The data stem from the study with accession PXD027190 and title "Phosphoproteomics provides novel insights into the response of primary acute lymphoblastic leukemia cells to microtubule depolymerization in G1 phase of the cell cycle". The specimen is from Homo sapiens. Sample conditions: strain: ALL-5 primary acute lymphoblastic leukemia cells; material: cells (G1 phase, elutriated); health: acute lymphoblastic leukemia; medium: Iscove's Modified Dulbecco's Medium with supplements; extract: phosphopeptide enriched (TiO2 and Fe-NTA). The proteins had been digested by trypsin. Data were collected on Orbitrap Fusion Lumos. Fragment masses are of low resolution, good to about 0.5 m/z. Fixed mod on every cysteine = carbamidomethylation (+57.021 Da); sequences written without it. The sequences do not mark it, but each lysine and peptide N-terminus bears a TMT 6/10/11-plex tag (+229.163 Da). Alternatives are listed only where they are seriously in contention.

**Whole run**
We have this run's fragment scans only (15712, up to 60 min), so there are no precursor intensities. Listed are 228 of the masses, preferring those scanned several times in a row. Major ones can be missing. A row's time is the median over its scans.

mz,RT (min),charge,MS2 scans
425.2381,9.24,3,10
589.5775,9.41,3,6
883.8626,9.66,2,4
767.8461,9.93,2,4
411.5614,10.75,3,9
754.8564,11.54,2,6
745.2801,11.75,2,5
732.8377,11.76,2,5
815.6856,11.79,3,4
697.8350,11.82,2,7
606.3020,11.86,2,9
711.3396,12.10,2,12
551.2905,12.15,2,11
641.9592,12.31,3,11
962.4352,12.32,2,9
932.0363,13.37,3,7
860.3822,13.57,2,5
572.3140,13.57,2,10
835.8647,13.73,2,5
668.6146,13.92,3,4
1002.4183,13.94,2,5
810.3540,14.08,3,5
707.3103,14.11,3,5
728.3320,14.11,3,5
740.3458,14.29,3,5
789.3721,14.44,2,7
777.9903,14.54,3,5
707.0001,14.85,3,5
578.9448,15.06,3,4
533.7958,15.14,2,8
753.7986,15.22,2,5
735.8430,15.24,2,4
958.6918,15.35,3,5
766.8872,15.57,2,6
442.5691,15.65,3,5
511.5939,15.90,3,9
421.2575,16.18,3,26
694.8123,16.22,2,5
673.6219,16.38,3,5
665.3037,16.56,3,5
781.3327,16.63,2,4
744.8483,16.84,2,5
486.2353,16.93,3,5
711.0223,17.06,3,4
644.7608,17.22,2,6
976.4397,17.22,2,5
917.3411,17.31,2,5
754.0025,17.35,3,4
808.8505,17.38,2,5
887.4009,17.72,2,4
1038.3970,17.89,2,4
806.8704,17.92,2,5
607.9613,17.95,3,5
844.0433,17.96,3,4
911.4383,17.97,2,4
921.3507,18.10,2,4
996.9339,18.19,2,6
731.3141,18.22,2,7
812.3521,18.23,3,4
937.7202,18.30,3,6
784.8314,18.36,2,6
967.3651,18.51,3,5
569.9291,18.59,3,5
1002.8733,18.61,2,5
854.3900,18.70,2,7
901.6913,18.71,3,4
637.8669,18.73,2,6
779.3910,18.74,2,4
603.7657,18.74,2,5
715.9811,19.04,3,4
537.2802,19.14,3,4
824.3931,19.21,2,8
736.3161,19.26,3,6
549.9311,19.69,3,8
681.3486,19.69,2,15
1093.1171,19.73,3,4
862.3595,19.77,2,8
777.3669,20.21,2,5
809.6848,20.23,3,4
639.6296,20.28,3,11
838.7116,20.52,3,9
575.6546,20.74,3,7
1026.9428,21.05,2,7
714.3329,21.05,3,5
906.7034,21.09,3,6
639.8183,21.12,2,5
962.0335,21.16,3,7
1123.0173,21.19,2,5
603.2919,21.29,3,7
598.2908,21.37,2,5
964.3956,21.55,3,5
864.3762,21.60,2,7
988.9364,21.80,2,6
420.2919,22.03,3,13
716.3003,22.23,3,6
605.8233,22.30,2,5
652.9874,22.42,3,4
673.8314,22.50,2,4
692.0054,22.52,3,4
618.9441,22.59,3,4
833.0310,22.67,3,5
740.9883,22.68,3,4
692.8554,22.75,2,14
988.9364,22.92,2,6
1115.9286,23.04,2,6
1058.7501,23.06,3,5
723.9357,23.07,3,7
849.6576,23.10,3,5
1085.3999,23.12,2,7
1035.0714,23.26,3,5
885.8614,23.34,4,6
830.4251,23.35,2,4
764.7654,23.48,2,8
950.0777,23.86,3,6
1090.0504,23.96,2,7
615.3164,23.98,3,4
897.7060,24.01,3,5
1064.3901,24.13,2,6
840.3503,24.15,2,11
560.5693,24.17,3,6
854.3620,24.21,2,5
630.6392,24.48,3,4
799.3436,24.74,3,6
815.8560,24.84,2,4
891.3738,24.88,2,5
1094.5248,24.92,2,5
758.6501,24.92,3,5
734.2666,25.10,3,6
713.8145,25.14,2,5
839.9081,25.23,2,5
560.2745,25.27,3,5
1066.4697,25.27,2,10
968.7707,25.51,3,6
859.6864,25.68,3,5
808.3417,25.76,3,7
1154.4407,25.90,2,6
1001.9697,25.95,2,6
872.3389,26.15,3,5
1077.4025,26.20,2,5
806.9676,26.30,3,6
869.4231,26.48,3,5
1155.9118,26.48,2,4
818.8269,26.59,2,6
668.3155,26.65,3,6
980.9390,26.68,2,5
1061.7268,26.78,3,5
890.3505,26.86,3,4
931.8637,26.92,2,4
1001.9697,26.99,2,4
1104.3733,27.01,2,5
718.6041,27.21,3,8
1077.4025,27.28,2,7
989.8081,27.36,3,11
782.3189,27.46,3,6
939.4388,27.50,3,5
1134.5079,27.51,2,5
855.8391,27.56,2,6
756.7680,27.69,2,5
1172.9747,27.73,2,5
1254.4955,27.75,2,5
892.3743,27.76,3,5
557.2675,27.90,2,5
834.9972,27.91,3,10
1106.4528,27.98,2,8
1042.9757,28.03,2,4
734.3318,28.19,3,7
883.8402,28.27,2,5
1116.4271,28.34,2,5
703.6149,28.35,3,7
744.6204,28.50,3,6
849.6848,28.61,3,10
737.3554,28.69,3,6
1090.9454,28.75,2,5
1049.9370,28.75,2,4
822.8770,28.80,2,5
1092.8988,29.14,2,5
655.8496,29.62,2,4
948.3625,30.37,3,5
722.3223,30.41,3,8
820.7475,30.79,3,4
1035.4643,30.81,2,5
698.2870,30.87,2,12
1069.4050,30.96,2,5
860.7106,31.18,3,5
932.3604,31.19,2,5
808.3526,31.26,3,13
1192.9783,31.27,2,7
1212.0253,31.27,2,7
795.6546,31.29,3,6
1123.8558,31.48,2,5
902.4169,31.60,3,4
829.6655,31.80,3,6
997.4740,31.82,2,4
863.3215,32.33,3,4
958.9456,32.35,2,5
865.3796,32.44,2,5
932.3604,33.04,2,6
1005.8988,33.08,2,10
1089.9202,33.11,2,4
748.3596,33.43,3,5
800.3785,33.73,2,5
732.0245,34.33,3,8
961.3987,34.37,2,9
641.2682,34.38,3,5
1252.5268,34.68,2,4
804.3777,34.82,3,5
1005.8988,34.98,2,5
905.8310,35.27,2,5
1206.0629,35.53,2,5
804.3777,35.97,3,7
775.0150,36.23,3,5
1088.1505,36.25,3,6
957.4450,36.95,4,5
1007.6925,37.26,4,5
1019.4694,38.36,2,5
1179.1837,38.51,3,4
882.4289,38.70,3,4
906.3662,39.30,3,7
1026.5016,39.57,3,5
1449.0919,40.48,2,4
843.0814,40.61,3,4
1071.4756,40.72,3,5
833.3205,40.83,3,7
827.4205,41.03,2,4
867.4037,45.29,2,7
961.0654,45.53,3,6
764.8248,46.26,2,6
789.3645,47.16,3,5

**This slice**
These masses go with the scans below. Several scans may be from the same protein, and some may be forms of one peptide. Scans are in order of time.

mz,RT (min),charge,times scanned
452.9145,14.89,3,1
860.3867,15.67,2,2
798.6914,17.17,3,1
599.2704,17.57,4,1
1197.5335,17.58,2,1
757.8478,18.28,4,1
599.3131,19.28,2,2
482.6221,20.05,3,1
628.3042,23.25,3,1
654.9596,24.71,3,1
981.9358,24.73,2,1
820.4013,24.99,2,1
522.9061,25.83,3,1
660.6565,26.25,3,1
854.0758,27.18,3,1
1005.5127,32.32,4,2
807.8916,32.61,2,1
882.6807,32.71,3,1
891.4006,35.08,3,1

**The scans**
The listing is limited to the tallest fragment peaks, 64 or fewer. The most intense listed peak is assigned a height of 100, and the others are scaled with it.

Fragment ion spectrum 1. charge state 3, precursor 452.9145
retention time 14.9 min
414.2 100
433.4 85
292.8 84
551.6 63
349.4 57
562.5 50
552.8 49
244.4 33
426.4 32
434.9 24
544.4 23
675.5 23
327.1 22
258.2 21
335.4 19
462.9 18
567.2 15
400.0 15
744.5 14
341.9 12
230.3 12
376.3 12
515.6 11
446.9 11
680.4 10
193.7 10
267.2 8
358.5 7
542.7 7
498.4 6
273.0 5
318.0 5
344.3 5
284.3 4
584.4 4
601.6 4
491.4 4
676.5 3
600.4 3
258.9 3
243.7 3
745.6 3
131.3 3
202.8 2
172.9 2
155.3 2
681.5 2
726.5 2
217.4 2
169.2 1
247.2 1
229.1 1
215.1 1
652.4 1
Putative peptide: RES[+79.9663]IEGK
Confidence in the match: almost certain
Peak labels: [(193.7, "b1++"), (258.2, "b2++"), (292.8, "b3-H3PO4++"), (341.9, "b3++"), (349.4, "b4-H3PO4++"), (376.3, "y1"), (414.2, "b5-H3PO4++"), (433.4, "y2"), (462.9, "b5++"), (491.4, "b6++"), (498.4, "b2-NH3"), (515.6, "b2"), (544.4, "y3-H2O"), (562.5, "y3"), (584.4, "b3-H3PO4"), (675.5, "y4"), (676.5, "y4 M+1"), (744.5, "y5-H3PO4"), (745.6, "y5-H3PO4 M+1")]

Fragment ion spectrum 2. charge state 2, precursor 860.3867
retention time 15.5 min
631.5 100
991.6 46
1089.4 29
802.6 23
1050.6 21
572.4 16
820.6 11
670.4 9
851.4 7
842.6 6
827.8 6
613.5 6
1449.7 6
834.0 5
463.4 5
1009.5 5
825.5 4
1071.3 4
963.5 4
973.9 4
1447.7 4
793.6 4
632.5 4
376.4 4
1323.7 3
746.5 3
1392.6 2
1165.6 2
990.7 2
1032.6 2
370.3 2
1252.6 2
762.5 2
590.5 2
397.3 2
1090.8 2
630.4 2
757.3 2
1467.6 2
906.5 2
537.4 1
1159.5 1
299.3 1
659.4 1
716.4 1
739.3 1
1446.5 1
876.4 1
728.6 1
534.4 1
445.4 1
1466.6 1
Putative peptide: S[+79.9663]ASDSGCDPASK
Confidence in the match: almost certain
Peak labels: [(370.3, "b2-H3PO4"), (376.4, "y1"), (463.4, "y2"), (534.4, "y3"), (572.4, "b4-H3PO4"), (613.5, "y4-H2O"), (631.5, "y4"), (632.5, "y4 M+1"), (659.4, "b5-H3PO4"), (670.4, "b4"), (716.4, "b6-H3PO4"), (739.3, "b5-H2O"), (746.5, "y5"), (851.4, "parent-H2O++"), (876.4, "b7-H3PO4"), (963.5, "y7"), (991.6, "b8-H3PO4"), (1032.6, "y8-H2O"), (1050.6, "y8"), (1071.3, "b8-H2O"), (1089.4, "b8"), (1165.6, "y9"), (1323.7, "y11")]

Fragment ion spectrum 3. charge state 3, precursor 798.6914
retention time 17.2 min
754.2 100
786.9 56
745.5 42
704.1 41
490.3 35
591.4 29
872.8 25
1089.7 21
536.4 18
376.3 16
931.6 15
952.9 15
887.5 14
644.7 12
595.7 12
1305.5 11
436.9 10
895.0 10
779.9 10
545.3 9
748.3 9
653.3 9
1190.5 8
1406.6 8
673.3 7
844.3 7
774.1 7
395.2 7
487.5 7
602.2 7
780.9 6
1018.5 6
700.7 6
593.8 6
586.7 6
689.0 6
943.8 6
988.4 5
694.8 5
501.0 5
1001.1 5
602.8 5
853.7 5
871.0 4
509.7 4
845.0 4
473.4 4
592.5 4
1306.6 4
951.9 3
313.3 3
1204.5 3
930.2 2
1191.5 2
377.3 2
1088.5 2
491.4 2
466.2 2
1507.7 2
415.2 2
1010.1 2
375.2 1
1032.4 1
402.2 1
Putative peptide: EGGEAEESATDTTS[+79.9663]ETNK
Confidence in the match: highly likely
Peak labels: [(376.3, "y1"), (377.3, "y1 M+1"), (395.2, "y5-H3PO4++"), (490.3, "y2"), (491.4, "y2 M+1"), (536.4, "b9-H2O++"), (545.3, "b9++ or y7++"), (591.4, "y3"), (592.5, "y3 M+1"), (595.7, "b10++"), (602.2, "b4"), (602.8, "y8++"), (653.3, "y9++ or b11++"), (673.3, "b5"), (689.0, "y10++"), (694.8, "b12-H2O++"), (704.1, "b12++"), (745.5, "b13-H2O++"), (748.3, "y12-H3PO4++"), (754.2, "b13++"), (887.5, "y5"), (931.6, "b7"), (943.8, "b16-H2O++"), (988.4, "y6"), (1001.1, "b17-H2O++"), (1089.7, "y7 or b9"), (1190.5, "b10"), (1191.5, "b10 M+1"), (1204.5, "y8"), (1305.5, "y9 or b11"), (1406.6, "b12"), (1507.7, "b13")]

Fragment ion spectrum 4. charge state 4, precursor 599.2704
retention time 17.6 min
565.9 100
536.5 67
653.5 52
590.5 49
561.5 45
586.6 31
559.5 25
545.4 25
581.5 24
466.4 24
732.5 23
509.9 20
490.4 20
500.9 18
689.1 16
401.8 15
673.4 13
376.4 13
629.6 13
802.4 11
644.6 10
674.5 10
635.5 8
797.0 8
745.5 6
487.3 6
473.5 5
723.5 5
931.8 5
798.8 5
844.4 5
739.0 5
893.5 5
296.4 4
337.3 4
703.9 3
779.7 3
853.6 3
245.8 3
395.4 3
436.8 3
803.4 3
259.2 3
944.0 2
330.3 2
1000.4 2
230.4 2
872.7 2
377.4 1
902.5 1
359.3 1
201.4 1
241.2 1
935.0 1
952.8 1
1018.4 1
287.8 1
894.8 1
Putative peptide: EGGEAEESATDTTS[+79.9663]ETNK
Confidence in the match: less likely
Also possible: EGGEAEESAT[+79.9663]DTTSETNK [less likely]; EGGEAEESATDTT[+79.9663]SETNK [less likely]; EGGEAEES[+79.9663]ATDTTSETNK [less likely]
Peak labels (best match): [(245.8, "y2++"), (296.4, "y3++"), (376.4, "y1"), (377.4, "y1 M+1"), (395.4, "y5-H3PO4++"), (401.8, "b6++"), (466.4, "b7++"), (490.4, "y2"), (509.9, "b8++"), (536.5, "b9-H2O++"), (545.4, "b9++ or y7++"), (644.6, "b11-H2O++ or y9-H2O++"), (653.5, "y9++ or b11++"), (673.4, "b5"), (689.1, "y10++"), (703.9, "b12++"), (723.5, "y11-H2O++"), (732.5, "y11++"), (745.5, "b13-H2O++"), (797.0, "y12++"), (802.4, "b6"), (803.4, "b6 M+1"), (853.6, "b15-H3PO4++"), (893.5, "b15-H2O++"), (944.0, "b16-H2O++")]

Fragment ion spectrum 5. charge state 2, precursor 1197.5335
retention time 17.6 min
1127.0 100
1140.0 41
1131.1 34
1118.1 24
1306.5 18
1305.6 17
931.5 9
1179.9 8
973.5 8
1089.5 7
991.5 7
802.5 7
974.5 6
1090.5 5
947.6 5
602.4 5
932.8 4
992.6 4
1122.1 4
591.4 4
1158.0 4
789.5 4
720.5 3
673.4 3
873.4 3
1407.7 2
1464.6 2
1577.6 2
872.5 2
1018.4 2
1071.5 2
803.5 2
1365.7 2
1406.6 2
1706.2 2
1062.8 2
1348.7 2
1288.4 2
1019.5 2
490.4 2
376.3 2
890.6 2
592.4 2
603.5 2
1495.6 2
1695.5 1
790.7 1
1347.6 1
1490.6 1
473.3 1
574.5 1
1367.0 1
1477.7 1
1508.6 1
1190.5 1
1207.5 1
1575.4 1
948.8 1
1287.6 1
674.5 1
Same neutral mass as scan 3, at another charge and at about the same time. Shared peaks include scan 3's b4, b5, b7, b12, y1 and y3.
Putative peptide: EGGEAEESATDTTS[+79.9663]ETNK
Confidence in the match: highly likely
Also possible: EGGEAEESATDTT[+79.9663]SETNK [less likely]
Peak labels (best match): [(376.3, "y1"), (591.4, "y3"), (592.4, "y3 M+1"), (602.4, "b4"), (603.5, "b4 M+1"), (673.4, "b5"), (674.5, "b5 M+1"), (720.5, "y4"), (789.5, "y5-H3PO4"), (790.7, "y5-H3PO4 M+1"), (802.5, "b6"), (803.5, "b6 M+1"), (890.6, "y6-H3PO4"), (931.5, "b7"), (991.5, "y7-H3PO4"), (992.6, "y7-H3PO4 M+1"), (1207.5, "y9-H3PO4"), (1305.6, "b11 or y9"), (1365.7, "y11-H3PO4"), (1406.6, "b12")]

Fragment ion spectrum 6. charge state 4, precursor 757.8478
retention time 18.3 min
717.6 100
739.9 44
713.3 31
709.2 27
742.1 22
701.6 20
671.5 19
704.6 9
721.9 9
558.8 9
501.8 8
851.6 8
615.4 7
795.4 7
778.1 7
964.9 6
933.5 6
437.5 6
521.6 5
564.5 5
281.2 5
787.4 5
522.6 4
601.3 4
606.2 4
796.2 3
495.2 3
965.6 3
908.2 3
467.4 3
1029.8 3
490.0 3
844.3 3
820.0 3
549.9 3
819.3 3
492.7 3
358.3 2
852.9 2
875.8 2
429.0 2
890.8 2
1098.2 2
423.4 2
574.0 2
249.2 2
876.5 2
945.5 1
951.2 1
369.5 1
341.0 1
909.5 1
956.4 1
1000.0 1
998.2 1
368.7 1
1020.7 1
Putative peptide: QHS[+79.9663]GDHENLM[+15.9949]NVPSDKEM[+15.9949]FSR
Confidence in the match: almost certain
Peak labels: [(358.3, "b1"), (437.5, "b6-H3PO4++"), (467.4, "a2"), (495.2, "b2"), (501.8, "b7-H3PO4++"), (558.8, "b8-H3PO4++"), (564.5, "b3-H3PO4"), (615.4, "b9-H3PO4++"), (671.5, "y9++"), (778.1, "y11++"), (795.4, "b12-H3PO4++"), (851.6, "y12++"), (908.2, "y13++"), (964.9, "y14++"), (1029.8, "y15++")]

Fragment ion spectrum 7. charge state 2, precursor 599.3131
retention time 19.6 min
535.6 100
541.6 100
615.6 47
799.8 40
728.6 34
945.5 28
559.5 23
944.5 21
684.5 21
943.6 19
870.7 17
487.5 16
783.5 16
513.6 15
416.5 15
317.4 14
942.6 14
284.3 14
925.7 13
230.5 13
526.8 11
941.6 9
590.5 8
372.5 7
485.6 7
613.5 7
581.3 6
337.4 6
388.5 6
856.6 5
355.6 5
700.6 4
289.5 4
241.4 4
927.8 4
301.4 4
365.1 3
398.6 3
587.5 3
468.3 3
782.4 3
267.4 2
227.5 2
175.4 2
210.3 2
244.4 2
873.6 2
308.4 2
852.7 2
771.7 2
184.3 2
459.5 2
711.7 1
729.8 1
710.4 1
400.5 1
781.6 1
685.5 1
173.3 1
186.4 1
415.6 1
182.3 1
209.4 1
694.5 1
Putative peptide: SVAQLAGS[+79.9663]R
Confidence in the match: almost certain
Peak labels: [(175.4, "y1"), (244.4, "y2-H3PO4"), (289.5, "a1"), (301.4, "y3-H3PO4"), (317.4, "b1"), (372.5, "y4-H3PO4"), (388.5, "a2"), (398.6, "b2-H2O"), (416.5, "b2"), (485.6, "y5-H3PO4"), (487.5, "b3"), (590.5, "parent-H2O++"), (613.5, "y6-H3PO4"), (615.6, "b4"), (684.5, "y7-H3PO4"), (685.5, "y7-H3PO4 M+1"), (700.6, "a5"), (728.6, "b5"), (729.8, "b5 M+1"), (783.5, "y8-H3PO4"), (799.8, "b6"), (856.6, "b7"), (925.7, "b8-H3PO4")]

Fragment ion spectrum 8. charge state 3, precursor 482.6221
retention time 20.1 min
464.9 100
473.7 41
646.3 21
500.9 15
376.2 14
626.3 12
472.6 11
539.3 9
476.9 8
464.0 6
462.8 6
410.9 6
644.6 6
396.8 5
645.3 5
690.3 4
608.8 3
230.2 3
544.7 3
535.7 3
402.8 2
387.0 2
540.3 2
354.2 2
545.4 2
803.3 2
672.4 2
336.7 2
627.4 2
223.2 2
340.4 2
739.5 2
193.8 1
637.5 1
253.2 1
Putative peptide: RFSSLSYK
Confidence in the match: almost certain
Peak labels: [(354.2, "b4++"), (376.2, "y1"), (410.9, "b5++"), (476.9, "parent-H2O+++"), (535.7, "b7++"), (539.3, "y2"), (540.3, "y2 M+1"), (626.3, "y3"), (627.4, "y3 M+1"), (690.3, "b4-NH3")]

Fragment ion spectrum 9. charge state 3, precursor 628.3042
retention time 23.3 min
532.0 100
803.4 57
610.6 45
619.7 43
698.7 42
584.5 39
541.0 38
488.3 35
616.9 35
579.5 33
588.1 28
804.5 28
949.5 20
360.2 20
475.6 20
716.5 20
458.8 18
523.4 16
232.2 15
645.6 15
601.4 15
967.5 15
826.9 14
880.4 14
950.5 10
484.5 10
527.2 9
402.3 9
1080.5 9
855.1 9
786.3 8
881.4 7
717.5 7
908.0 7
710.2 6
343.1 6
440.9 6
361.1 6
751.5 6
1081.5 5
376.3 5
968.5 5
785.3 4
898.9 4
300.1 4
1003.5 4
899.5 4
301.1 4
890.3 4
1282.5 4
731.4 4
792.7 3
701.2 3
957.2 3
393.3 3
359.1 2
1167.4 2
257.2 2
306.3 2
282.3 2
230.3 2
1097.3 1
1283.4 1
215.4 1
Putative peptide: ENDYESISDLQQGR
Confidence in the match: almost certain
Peak labels: [(232.2, "y2"), (343.1, "y3-NH3"), (360.2, "y3"), (361.1, "y3 M+1"), (393.3, "y7-H2O++"), (402.3, "y7++"), (458.8, "y8++"), (484.5, "b6++"), (488.3, "y4"), (532.0, "b7-H2O++"), (541.0, "b7++"), (584.5, "b8++"), (601.4, "y5"), (698.7, "b10++"), (716.5, "y6"), (717.5, "y6 M+1"), (751.5, "b4"), (803.4, "y7"), (804.5, "y7 M+1"), (855.1, "b13++"), (880.4, "b5"), (881.4, "b5 M+1"), (899.5, "y8-NH3"), (949.5, "b6-H2O"), (950.5, "b6-H2O M+1"), (967.5, "b6"), (968.5, "b6 M+1"), (1003.5, "y9"), (1080.5, "b7"), (1081.5, "b7 M+1"), (1282.5, "b9"), (1283.4, "b9 M+1")]

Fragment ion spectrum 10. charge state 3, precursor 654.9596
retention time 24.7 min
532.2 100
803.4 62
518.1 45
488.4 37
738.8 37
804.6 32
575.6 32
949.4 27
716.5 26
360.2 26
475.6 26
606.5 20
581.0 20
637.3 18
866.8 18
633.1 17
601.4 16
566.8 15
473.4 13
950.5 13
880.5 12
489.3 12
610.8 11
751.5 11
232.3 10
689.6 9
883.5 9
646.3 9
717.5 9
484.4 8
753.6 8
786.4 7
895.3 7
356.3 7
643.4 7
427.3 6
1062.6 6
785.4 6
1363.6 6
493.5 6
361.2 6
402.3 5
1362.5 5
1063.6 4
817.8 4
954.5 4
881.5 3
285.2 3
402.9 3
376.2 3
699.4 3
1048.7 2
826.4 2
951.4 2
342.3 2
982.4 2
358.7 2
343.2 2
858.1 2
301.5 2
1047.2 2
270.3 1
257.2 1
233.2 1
Compared with scan 9, the neutral mass is about 79.97 Da heavier. Recurring here: that scan's b4, b5, y2, y3, y4, y5, y6 and y7++. Shifted by that mass, divided by the ion's charge: scan 9's b7++ to 581.0, b9 to 1362.5, b10++ to 738.8, b13++ to 895.3.
Putative peptide: ENDYES[+79.9663]ISDLQQGR
Confidence in the match: almost certain
Peak labels: [(232.3, "y2"), (360.2, "y3"), (361.2, "y3 M+1"), (402.3, "y7++"), (473.4, "b2"), (475.6, "b6-H3PO4++"), (488.4, "y4"), (489.3, "y4 M+1"), (493.5, "y9-H3PO4++"), (532.2, "b7-H3PO4++"), (575.6, "b8-H3PO4++"), (581.0, "b7++"), (601.4, "y5"), (633.1, "b9-H3PO4++"), (689.6, "b10-H3PO4++"), (699.4, "y6-NH3"), (716.5, "y6"), (717.5, "y6 M+1"), (738.8, "b10++"), (751.5, "b4"), (753.6, "b11-H3PO4++"), (785.4, "y7-H2O"), (786.4, "y7-NH3"), (817.8, "b12-H3PO4++"), (866.8, "b12++"), (880.5, "b5"), (881.5, "b5 M+1"), (895.3, "b13++"), (949.4, "b6-H3PO4"), (950.5, "b6-H3PO4 M+1"), (1062.6, "b7-H3PO4"), (1063.6, "b7-H3PO4 M+1"), (1362.5, "b9")]

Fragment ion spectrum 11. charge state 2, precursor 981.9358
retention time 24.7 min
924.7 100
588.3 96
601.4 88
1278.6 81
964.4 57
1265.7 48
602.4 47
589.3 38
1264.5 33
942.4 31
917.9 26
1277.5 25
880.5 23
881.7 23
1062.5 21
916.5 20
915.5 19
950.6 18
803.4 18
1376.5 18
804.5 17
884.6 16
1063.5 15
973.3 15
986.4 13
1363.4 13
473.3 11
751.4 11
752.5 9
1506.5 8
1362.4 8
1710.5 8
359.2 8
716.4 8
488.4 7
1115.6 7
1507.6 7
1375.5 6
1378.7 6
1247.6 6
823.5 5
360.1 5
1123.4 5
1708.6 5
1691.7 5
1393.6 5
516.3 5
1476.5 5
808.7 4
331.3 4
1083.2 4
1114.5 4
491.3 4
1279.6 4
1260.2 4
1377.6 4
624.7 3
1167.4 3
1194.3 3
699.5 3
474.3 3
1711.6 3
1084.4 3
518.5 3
The same neutral mass as scan 10, at another charge and at about the same time. Recurring here: that scan's b2, b4, b5, b9, y4, y5 and y6.
Putative peptide: ENDYES[+79.9663]ISDLQQGR
Confidence in the match: almost certain
Peak labels: [(331.3, "a1"), (359.2, "b1"), (473.3, "b2"), (474.3, "b2 M+1"), (488.4, "y4"), (588.3, "b3"), (589.3, "b3 M+1"), (601.4, "y5"), (699.5, "y6-NH3"), (716.4, "y6"), (751.4, "b4"), (803.4, "y7"), (880.5, "b5"), (916.5, "y8"), (973.3, "parent-H2O++"), (1062.5, "b7-H3PO4"), (1063.5, "b7-H3PO4 M+1"), (1114.5, "y10-H3PO4"), (1247.6, "b8"), (1264.5, "b9-H3PO4"), (1362.4, "b9")]

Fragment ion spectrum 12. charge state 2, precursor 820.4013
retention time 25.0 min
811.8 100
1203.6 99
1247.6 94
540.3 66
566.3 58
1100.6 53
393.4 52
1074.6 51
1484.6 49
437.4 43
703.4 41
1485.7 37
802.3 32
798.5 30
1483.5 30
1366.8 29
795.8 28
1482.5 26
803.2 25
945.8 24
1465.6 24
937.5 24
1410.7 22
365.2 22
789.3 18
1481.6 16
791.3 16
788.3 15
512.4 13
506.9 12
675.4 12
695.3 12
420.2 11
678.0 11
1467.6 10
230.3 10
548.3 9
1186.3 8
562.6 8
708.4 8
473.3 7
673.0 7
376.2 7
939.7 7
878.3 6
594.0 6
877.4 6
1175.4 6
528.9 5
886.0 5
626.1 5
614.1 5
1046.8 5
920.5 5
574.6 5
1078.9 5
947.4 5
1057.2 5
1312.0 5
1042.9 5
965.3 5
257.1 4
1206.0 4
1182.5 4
Putative peptide: not identified

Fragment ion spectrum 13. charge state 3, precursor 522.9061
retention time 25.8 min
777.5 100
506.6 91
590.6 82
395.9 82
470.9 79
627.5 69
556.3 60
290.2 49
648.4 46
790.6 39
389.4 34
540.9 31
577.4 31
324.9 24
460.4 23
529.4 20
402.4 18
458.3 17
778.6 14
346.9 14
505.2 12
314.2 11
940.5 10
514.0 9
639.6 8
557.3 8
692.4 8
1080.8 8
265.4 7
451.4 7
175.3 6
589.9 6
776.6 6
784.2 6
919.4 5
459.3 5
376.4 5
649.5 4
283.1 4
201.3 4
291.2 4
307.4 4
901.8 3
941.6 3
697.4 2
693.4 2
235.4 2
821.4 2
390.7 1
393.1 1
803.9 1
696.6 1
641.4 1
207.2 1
Putative peptide: AEFAEYAS[+79.9663]VDR
Confidence in the match: almost certain
Peak labels: [(175.3, "y1"), (265.4, "y5-H3PO4++"), (290.2, "y2"), (314.2, "y5++"), (324.9, "b4++"), (346.9, "y6-H3PO4++"), (389.4, "y3 or b5++"), (395.9, "y6++"), (402.4, "a2"), (451.4, "y7-H2O++"), (458.3, "y4-H3PO4"), (459.3, "y4-H3PO4 M+1"), (460.4, "y7++"), (470.9, "b6++"), (506.6, "b7++"), (529.4, "y5-H3PO4"), (540.9, "b8-H3PO4++"), (556.3, "y4"), (557.3, "y4 M+1"), (577.4, "b3"), (589.9, "b8++"), (590.6, "b9-H3PO4++"), (627.5, "y5"), (639.6, "b9++"), (648.4, "b4"), (649.5, "b4 M+1"), (692.4, "y6-H3PO4"), (693.4, "y6-H3PO4 M+1"), (777.5, "b5"), (778.6, "b5 M+1"), (790.6, "y6"), (821.4, "y7-H3PO4"), (919.4, "y7"), (940.5, "b6"), (941.6, "b6 M+1")]

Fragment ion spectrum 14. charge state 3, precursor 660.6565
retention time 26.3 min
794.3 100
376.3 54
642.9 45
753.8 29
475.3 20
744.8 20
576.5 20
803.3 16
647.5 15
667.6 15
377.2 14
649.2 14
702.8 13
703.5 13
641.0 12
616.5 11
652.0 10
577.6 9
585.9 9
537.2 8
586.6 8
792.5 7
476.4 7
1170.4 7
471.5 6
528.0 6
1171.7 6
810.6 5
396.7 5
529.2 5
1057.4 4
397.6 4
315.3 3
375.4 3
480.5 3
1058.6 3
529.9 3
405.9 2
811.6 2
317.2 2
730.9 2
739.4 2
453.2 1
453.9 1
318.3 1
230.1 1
Putative peptide: SPSS[+79.9663]CNDLYATVK
Confidence in the match: about even
Also possible: SPS[+79.9663]SCNDLYATVK [less likely]; S[+79.9663]PSSCNDLYATVK [less likely]
Peak labels (best match): [(317.2, "b1"), (376.3, "y1"), (377.2, "y1 M+1"), (405.9, "y5++"), (475.3, "y2"), (476.4, "y2 M+1"), (480.5, "b7-H3PO4++"), (537.2, "b8-H3PO4++"), (576.5, "y3"), (577.6, "y3 M+1"), (585.9, "b8++"), (647.5, "y4"), (667.6, "b9++"), (702.8, "b10++"), (753.8, "b11++ or b12-H3PO4++"), (792.5, "y5-H2O"), (794.3, "b12-H2O++"), (803.3, "b12++"), (810.6, "y5"), (811.6, "y5 M+1"), (1057.4, "b7"), (1170.4, "b8")]

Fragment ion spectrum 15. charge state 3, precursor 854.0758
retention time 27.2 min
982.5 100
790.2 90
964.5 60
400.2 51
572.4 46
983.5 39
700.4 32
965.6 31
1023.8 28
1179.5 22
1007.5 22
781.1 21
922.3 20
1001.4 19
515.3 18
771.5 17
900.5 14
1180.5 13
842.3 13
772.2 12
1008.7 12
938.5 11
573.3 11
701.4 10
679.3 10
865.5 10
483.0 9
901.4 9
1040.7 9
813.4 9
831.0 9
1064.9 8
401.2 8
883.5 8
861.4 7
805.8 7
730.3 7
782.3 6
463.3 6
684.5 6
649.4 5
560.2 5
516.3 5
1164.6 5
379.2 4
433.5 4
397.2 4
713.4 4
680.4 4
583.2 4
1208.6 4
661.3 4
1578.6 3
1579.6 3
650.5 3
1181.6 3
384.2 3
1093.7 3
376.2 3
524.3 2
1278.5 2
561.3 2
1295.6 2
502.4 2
Putative peptide: SGQS[+79.9663]LTVPESTYTSIQGDPQR
Confidence in the match: more likely than not
Also possible: S[+79.9663]GQSLTVPESTYTSIQGDPQR [less likely]
Peak labels (best match): [(400.2, "y3"), (401.2, "y3 M+1"), (502.4, "b3"), (515.3, "y4"), (516.3, "y4 M+1"), (572.4, "y5"), (573.3, "y5 M+1"), (684.5, "b5-H3PO4"), (700.4, "y6"), (701.4, "y6 M+1"), (771.5, "b12-H2O++"), (790.2, "y14++"), (813.4, "y7"), (865.5, "b14-H2O++ or b6-H2O"), (883.5, "b6"), (900.5, "y8"), (901.4, "y8 M+1"), (964.5, "b7-H2O"), (965.6, "b7-H2O M+1"), (982.5, "b7"), (983.5, "b7 M+1"), (1001.4, "y9"), (1023.8, "b17++"), (1164.6, "y10"), (1208.6, "b9"), (1295.6, "b10"), (1578.6, "y14"), (1579.6, "y14 M+1")]

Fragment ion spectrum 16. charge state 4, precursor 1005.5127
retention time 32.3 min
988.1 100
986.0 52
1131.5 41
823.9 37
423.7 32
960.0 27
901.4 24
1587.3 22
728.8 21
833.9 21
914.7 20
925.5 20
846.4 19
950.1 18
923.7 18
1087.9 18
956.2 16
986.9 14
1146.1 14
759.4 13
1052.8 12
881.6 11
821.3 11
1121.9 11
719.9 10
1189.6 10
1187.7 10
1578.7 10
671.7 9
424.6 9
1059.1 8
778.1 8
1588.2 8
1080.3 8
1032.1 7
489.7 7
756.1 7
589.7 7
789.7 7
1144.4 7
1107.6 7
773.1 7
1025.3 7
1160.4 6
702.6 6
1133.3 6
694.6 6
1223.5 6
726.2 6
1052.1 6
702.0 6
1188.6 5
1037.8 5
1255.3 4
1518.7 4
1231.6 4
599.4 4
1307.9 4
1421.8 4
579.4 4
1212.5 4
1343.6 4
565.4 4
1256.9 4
Putative peptide: SREEDPTLTEEEIS[+79.9663]AMYSSVNKPGQLVNK
Confidence in the match: about even
Also possible: SREEDPTLTEEEISAMY[+79.9663]SSVNKPGQLVNK [about even]; SREEDPTLTEEEISAMYS[+79.9663]SVNKPGQLVNK [less likely]
Peak labels (best match): [(423.7, "b5++"), (579.4, "b8++"), (671.7, "y8++"), (694.6, "b10++"), (702.6, "y4"), (728.8, "y9++"), (778.1, "y10++"), (846.4, "b5"), (914.7, "b14-H3PO4++"), (925.5, "b6-H2O"), (950.1, "b15-H3PO4++"), (1131.5, "y16++"), (1146.1, "b17++"), (1187.7, "y17++"), (1189.6, "b18++"), (1587.3, "y24++")]

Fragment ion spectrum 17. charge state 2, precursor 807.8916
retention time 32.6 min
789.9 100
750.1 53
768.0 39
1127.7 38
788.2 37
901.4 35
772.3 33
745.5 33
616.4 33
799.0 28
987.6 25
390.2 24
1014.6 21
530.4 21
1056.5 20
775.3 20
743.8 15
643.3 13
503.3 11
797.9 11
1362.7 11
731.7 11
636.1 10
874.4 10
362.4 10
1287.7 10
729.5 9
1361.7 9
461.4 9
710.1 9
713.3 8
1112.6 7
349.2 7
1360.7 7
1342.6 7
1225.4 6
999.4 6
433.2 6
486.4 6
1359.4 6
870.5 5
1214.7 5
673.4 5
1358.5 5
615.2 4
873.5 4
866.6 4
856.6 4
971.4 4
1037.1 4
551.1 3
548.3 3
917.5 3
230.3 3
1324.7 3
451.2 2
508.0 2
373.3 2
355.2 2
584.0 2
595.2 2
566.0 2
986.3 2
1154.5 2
Putative peptide: CAS[+79.9663]LEEILSQR
Confidence in the match: almost certain
Peak labels: [(390.2, "y3 or b1"), (433.2, "a2"), (461.4, "b2"), (486.4, "y4-NH3"), (503.3, "y4"), (530.4, "b3-H3PO4"), (616.4, "y5"), (643.3, "b4-H3PO4"), (713.3, "a4"), (745.5, "y6"), (772.3, "b5-H3PO4"), (799.0, "parent-H2O++"), (856.6, "y7-H2O"), (870.5, "b5"), (874.4, "y7"), (901.4, "b6-H3PO4"), (971.4, "a6"), (987.6, "y8"), (999.4, "b6"), (1014.6, "b7-H3PO4"), (1056.5, "y9-H3PO4"), (1112.6, "b7"), (1127.7, "y10-H3PO4 or b8-H3PO4"), (1154.5, "y9"), (1214.7, "b9-H3PO4"), (1342.6, "b10-H3PO4")]

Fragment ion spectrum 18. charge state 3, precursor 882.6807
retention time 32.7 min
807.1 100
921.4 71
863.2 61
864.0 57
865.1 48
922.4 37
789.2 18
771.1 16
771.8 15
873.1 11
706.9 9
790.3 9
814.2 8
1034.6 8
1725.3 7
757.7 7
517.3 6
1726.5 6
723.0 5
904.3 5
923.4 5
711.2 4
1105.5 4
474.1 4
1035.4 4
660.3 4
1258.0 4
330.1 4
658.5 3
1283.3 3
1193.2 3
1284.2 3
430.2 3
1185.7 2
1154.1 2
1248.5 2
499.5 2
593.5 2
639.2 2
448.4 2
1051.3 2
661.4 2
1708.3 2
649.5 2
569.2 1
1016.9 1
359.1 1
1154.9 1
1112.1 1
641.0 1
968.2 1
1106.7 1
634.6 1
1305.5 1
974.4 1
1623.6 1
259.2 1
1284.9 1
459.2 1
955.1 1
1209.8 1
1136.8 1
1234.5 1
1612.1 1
Putative peptide: EASPES[+79.9663]EDEEEALPCTDWEN
Confidence in the match: more likely than not
Also possible: EAS[+79.9663]PESEDEEEALPCTDWEN [less likely]
Peak labels (best match): [(517.3, "b3"), (706.9, "b10++"), (771.1, "b11++"), (807.1, "b12++"), (814.2, "b13-H3PO4++"), (863.2, "b13++ or b14-H3PO4++"), (904.3, "y7-NH3"), (921.4, "y7"), (922.4, "y7 M+1"), (1034.6, "y8"), (1035.4, "y8 M+1"), (1105.5, "y9"), (1193.2, "b18++"), (1248.5, "b19-H2O++"), (1258.0, "b19++")]

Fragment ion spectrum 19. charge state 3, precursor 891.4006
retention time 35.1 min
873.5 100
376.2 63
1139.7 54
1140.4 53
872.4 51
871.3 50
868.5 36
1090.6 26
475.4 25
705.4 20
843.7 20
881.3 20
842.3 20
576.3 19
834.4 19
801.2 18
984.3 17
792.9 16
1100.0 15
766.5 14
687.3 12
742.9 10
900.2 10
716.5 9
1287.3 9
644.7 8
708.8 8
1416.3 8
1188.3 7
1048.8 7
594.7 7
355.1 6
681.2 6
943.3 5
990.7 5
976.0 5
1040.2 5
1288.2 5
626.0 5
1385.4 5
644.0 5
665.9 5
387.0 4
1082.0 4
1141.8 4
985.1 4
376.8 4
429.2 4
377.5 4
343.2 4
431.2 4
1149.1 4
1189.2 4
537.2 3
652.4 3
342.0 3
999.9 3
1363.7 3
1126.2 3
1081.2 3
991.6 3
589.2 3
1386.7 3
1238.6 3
Putative peptide: DS[+79.9663]SSQENMVEDCLYETVK
Confidence in the match: less likely
Also possible: DSSS[+79.9663]QENMVEDCLYETVK [less likely]; DSS[+79.9663]SQENMVEDCLYETVK [less likely]
Peak labels (best match): [(376.2, "y1"), (475.4, "y2"), (576.3, "y3"), (687.3, "y4-H2O"), (705.4, "y4"), (708.8, "b10++"), (742.9, "y10++"), (766.5, "b11++"), (868.5, "y5"), (943.3, "b6"), (984.3, "b14++"), (999.9, "b15-H3PO4++"), (1048.8, "b15++"), (1090.6, "b16-H2O++ or b8-H3PO4"), (1140.4, "b17-H2O++"), (1149.1, "b17++"), (1188.3, "b8"), (1189.2, "b8 M+1"), (1238.6, "y8-H2O")]

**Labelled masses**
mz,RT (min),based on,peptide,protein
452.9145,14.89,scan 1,RES[+79.9663]IEGK,KDM3B
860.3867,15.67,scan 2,S[+79.9663]ASDSGCDPASK,KDM3B
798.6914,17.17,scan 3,EGGEAEESATDTTS[+79.9663]ETNK,PAG1
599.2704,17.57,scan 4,EGGEAEESATDTTS[+79.9663]ETNK (site uncertain),PAG1
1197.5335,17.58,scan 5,EGGEAEESATDTTS[+79.9663]ETNK (site uncertain),PAG1
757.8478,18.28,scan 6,QHS[+79.9663]GDHENLM[+15.9949]NVPSDKEM[+15.9949]FSR,PAG1
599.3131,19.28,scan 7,SVAQLAGS[+79.9663]R,PLEKHO1
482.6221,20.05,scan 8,RFSSLSYK,PAG1
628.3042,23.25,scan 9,ENDYESISDLQQGR,PAG1
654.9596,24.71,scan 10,ENDYES[+79.9663]ISDLQQGR,PAG1
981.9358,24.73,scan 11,ENDYES[+79.9663]ISDLQQGR,PAG1
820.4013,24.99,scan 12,not assigned,-
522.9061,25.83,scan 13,AEFAEYAS[+79.9663]VDR,PAG1
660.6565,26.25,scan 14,SPSS[+79.9663]CNDLYATVK (site uncertain),PAG1
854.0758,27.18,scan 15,SGQS[+79.9663]LTVPESTYTSIQGDPQR (site uncertain),PAG1
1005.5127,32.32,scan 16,SREEDPTLTEEEIS[+79.9663]AMYSSVNKPGQLVNK (site uncertain),PAG1
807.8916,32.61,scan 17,CAS[+79.9663]LEEILSQR,PLEKHO1
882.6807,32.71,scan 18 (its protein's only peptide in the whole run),EASPES[+79.9663]EDEEEALPCTDWEN (site uncertain),JMY (rests on one peptide)
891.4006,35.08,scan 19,DS[+79.9663]SSQENMVEDCLYETVK (site uncertain),PAG1

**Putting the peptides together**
- Scans 1 and 2: 2 peptides of Lysine-specific demethylase 3B (KDM3B, Q7LBC6). These scans cover residues 276-282 and 289-300 of its 1761 residues.
- Scans 3, 4, 5, 6, 8, 9, 10, 11, 13, 14, 15, 16 and 19: 9 peptides of Phosphoprotein associated with glycosphingolipid-enriched microdomains 1 (PAG1, Q9NWQ8). These scans cover residues 48-68, 168-185, 222-232, 275-363 and 414-427 of its 432 residues.
- Scans 7 and 17: 2 peptides of Pleckstrin homology domain-containing family O member 1 (PLEKHO1, Q53GL0). These scans cover residues 214-222 and 269-279 of its 409 residues.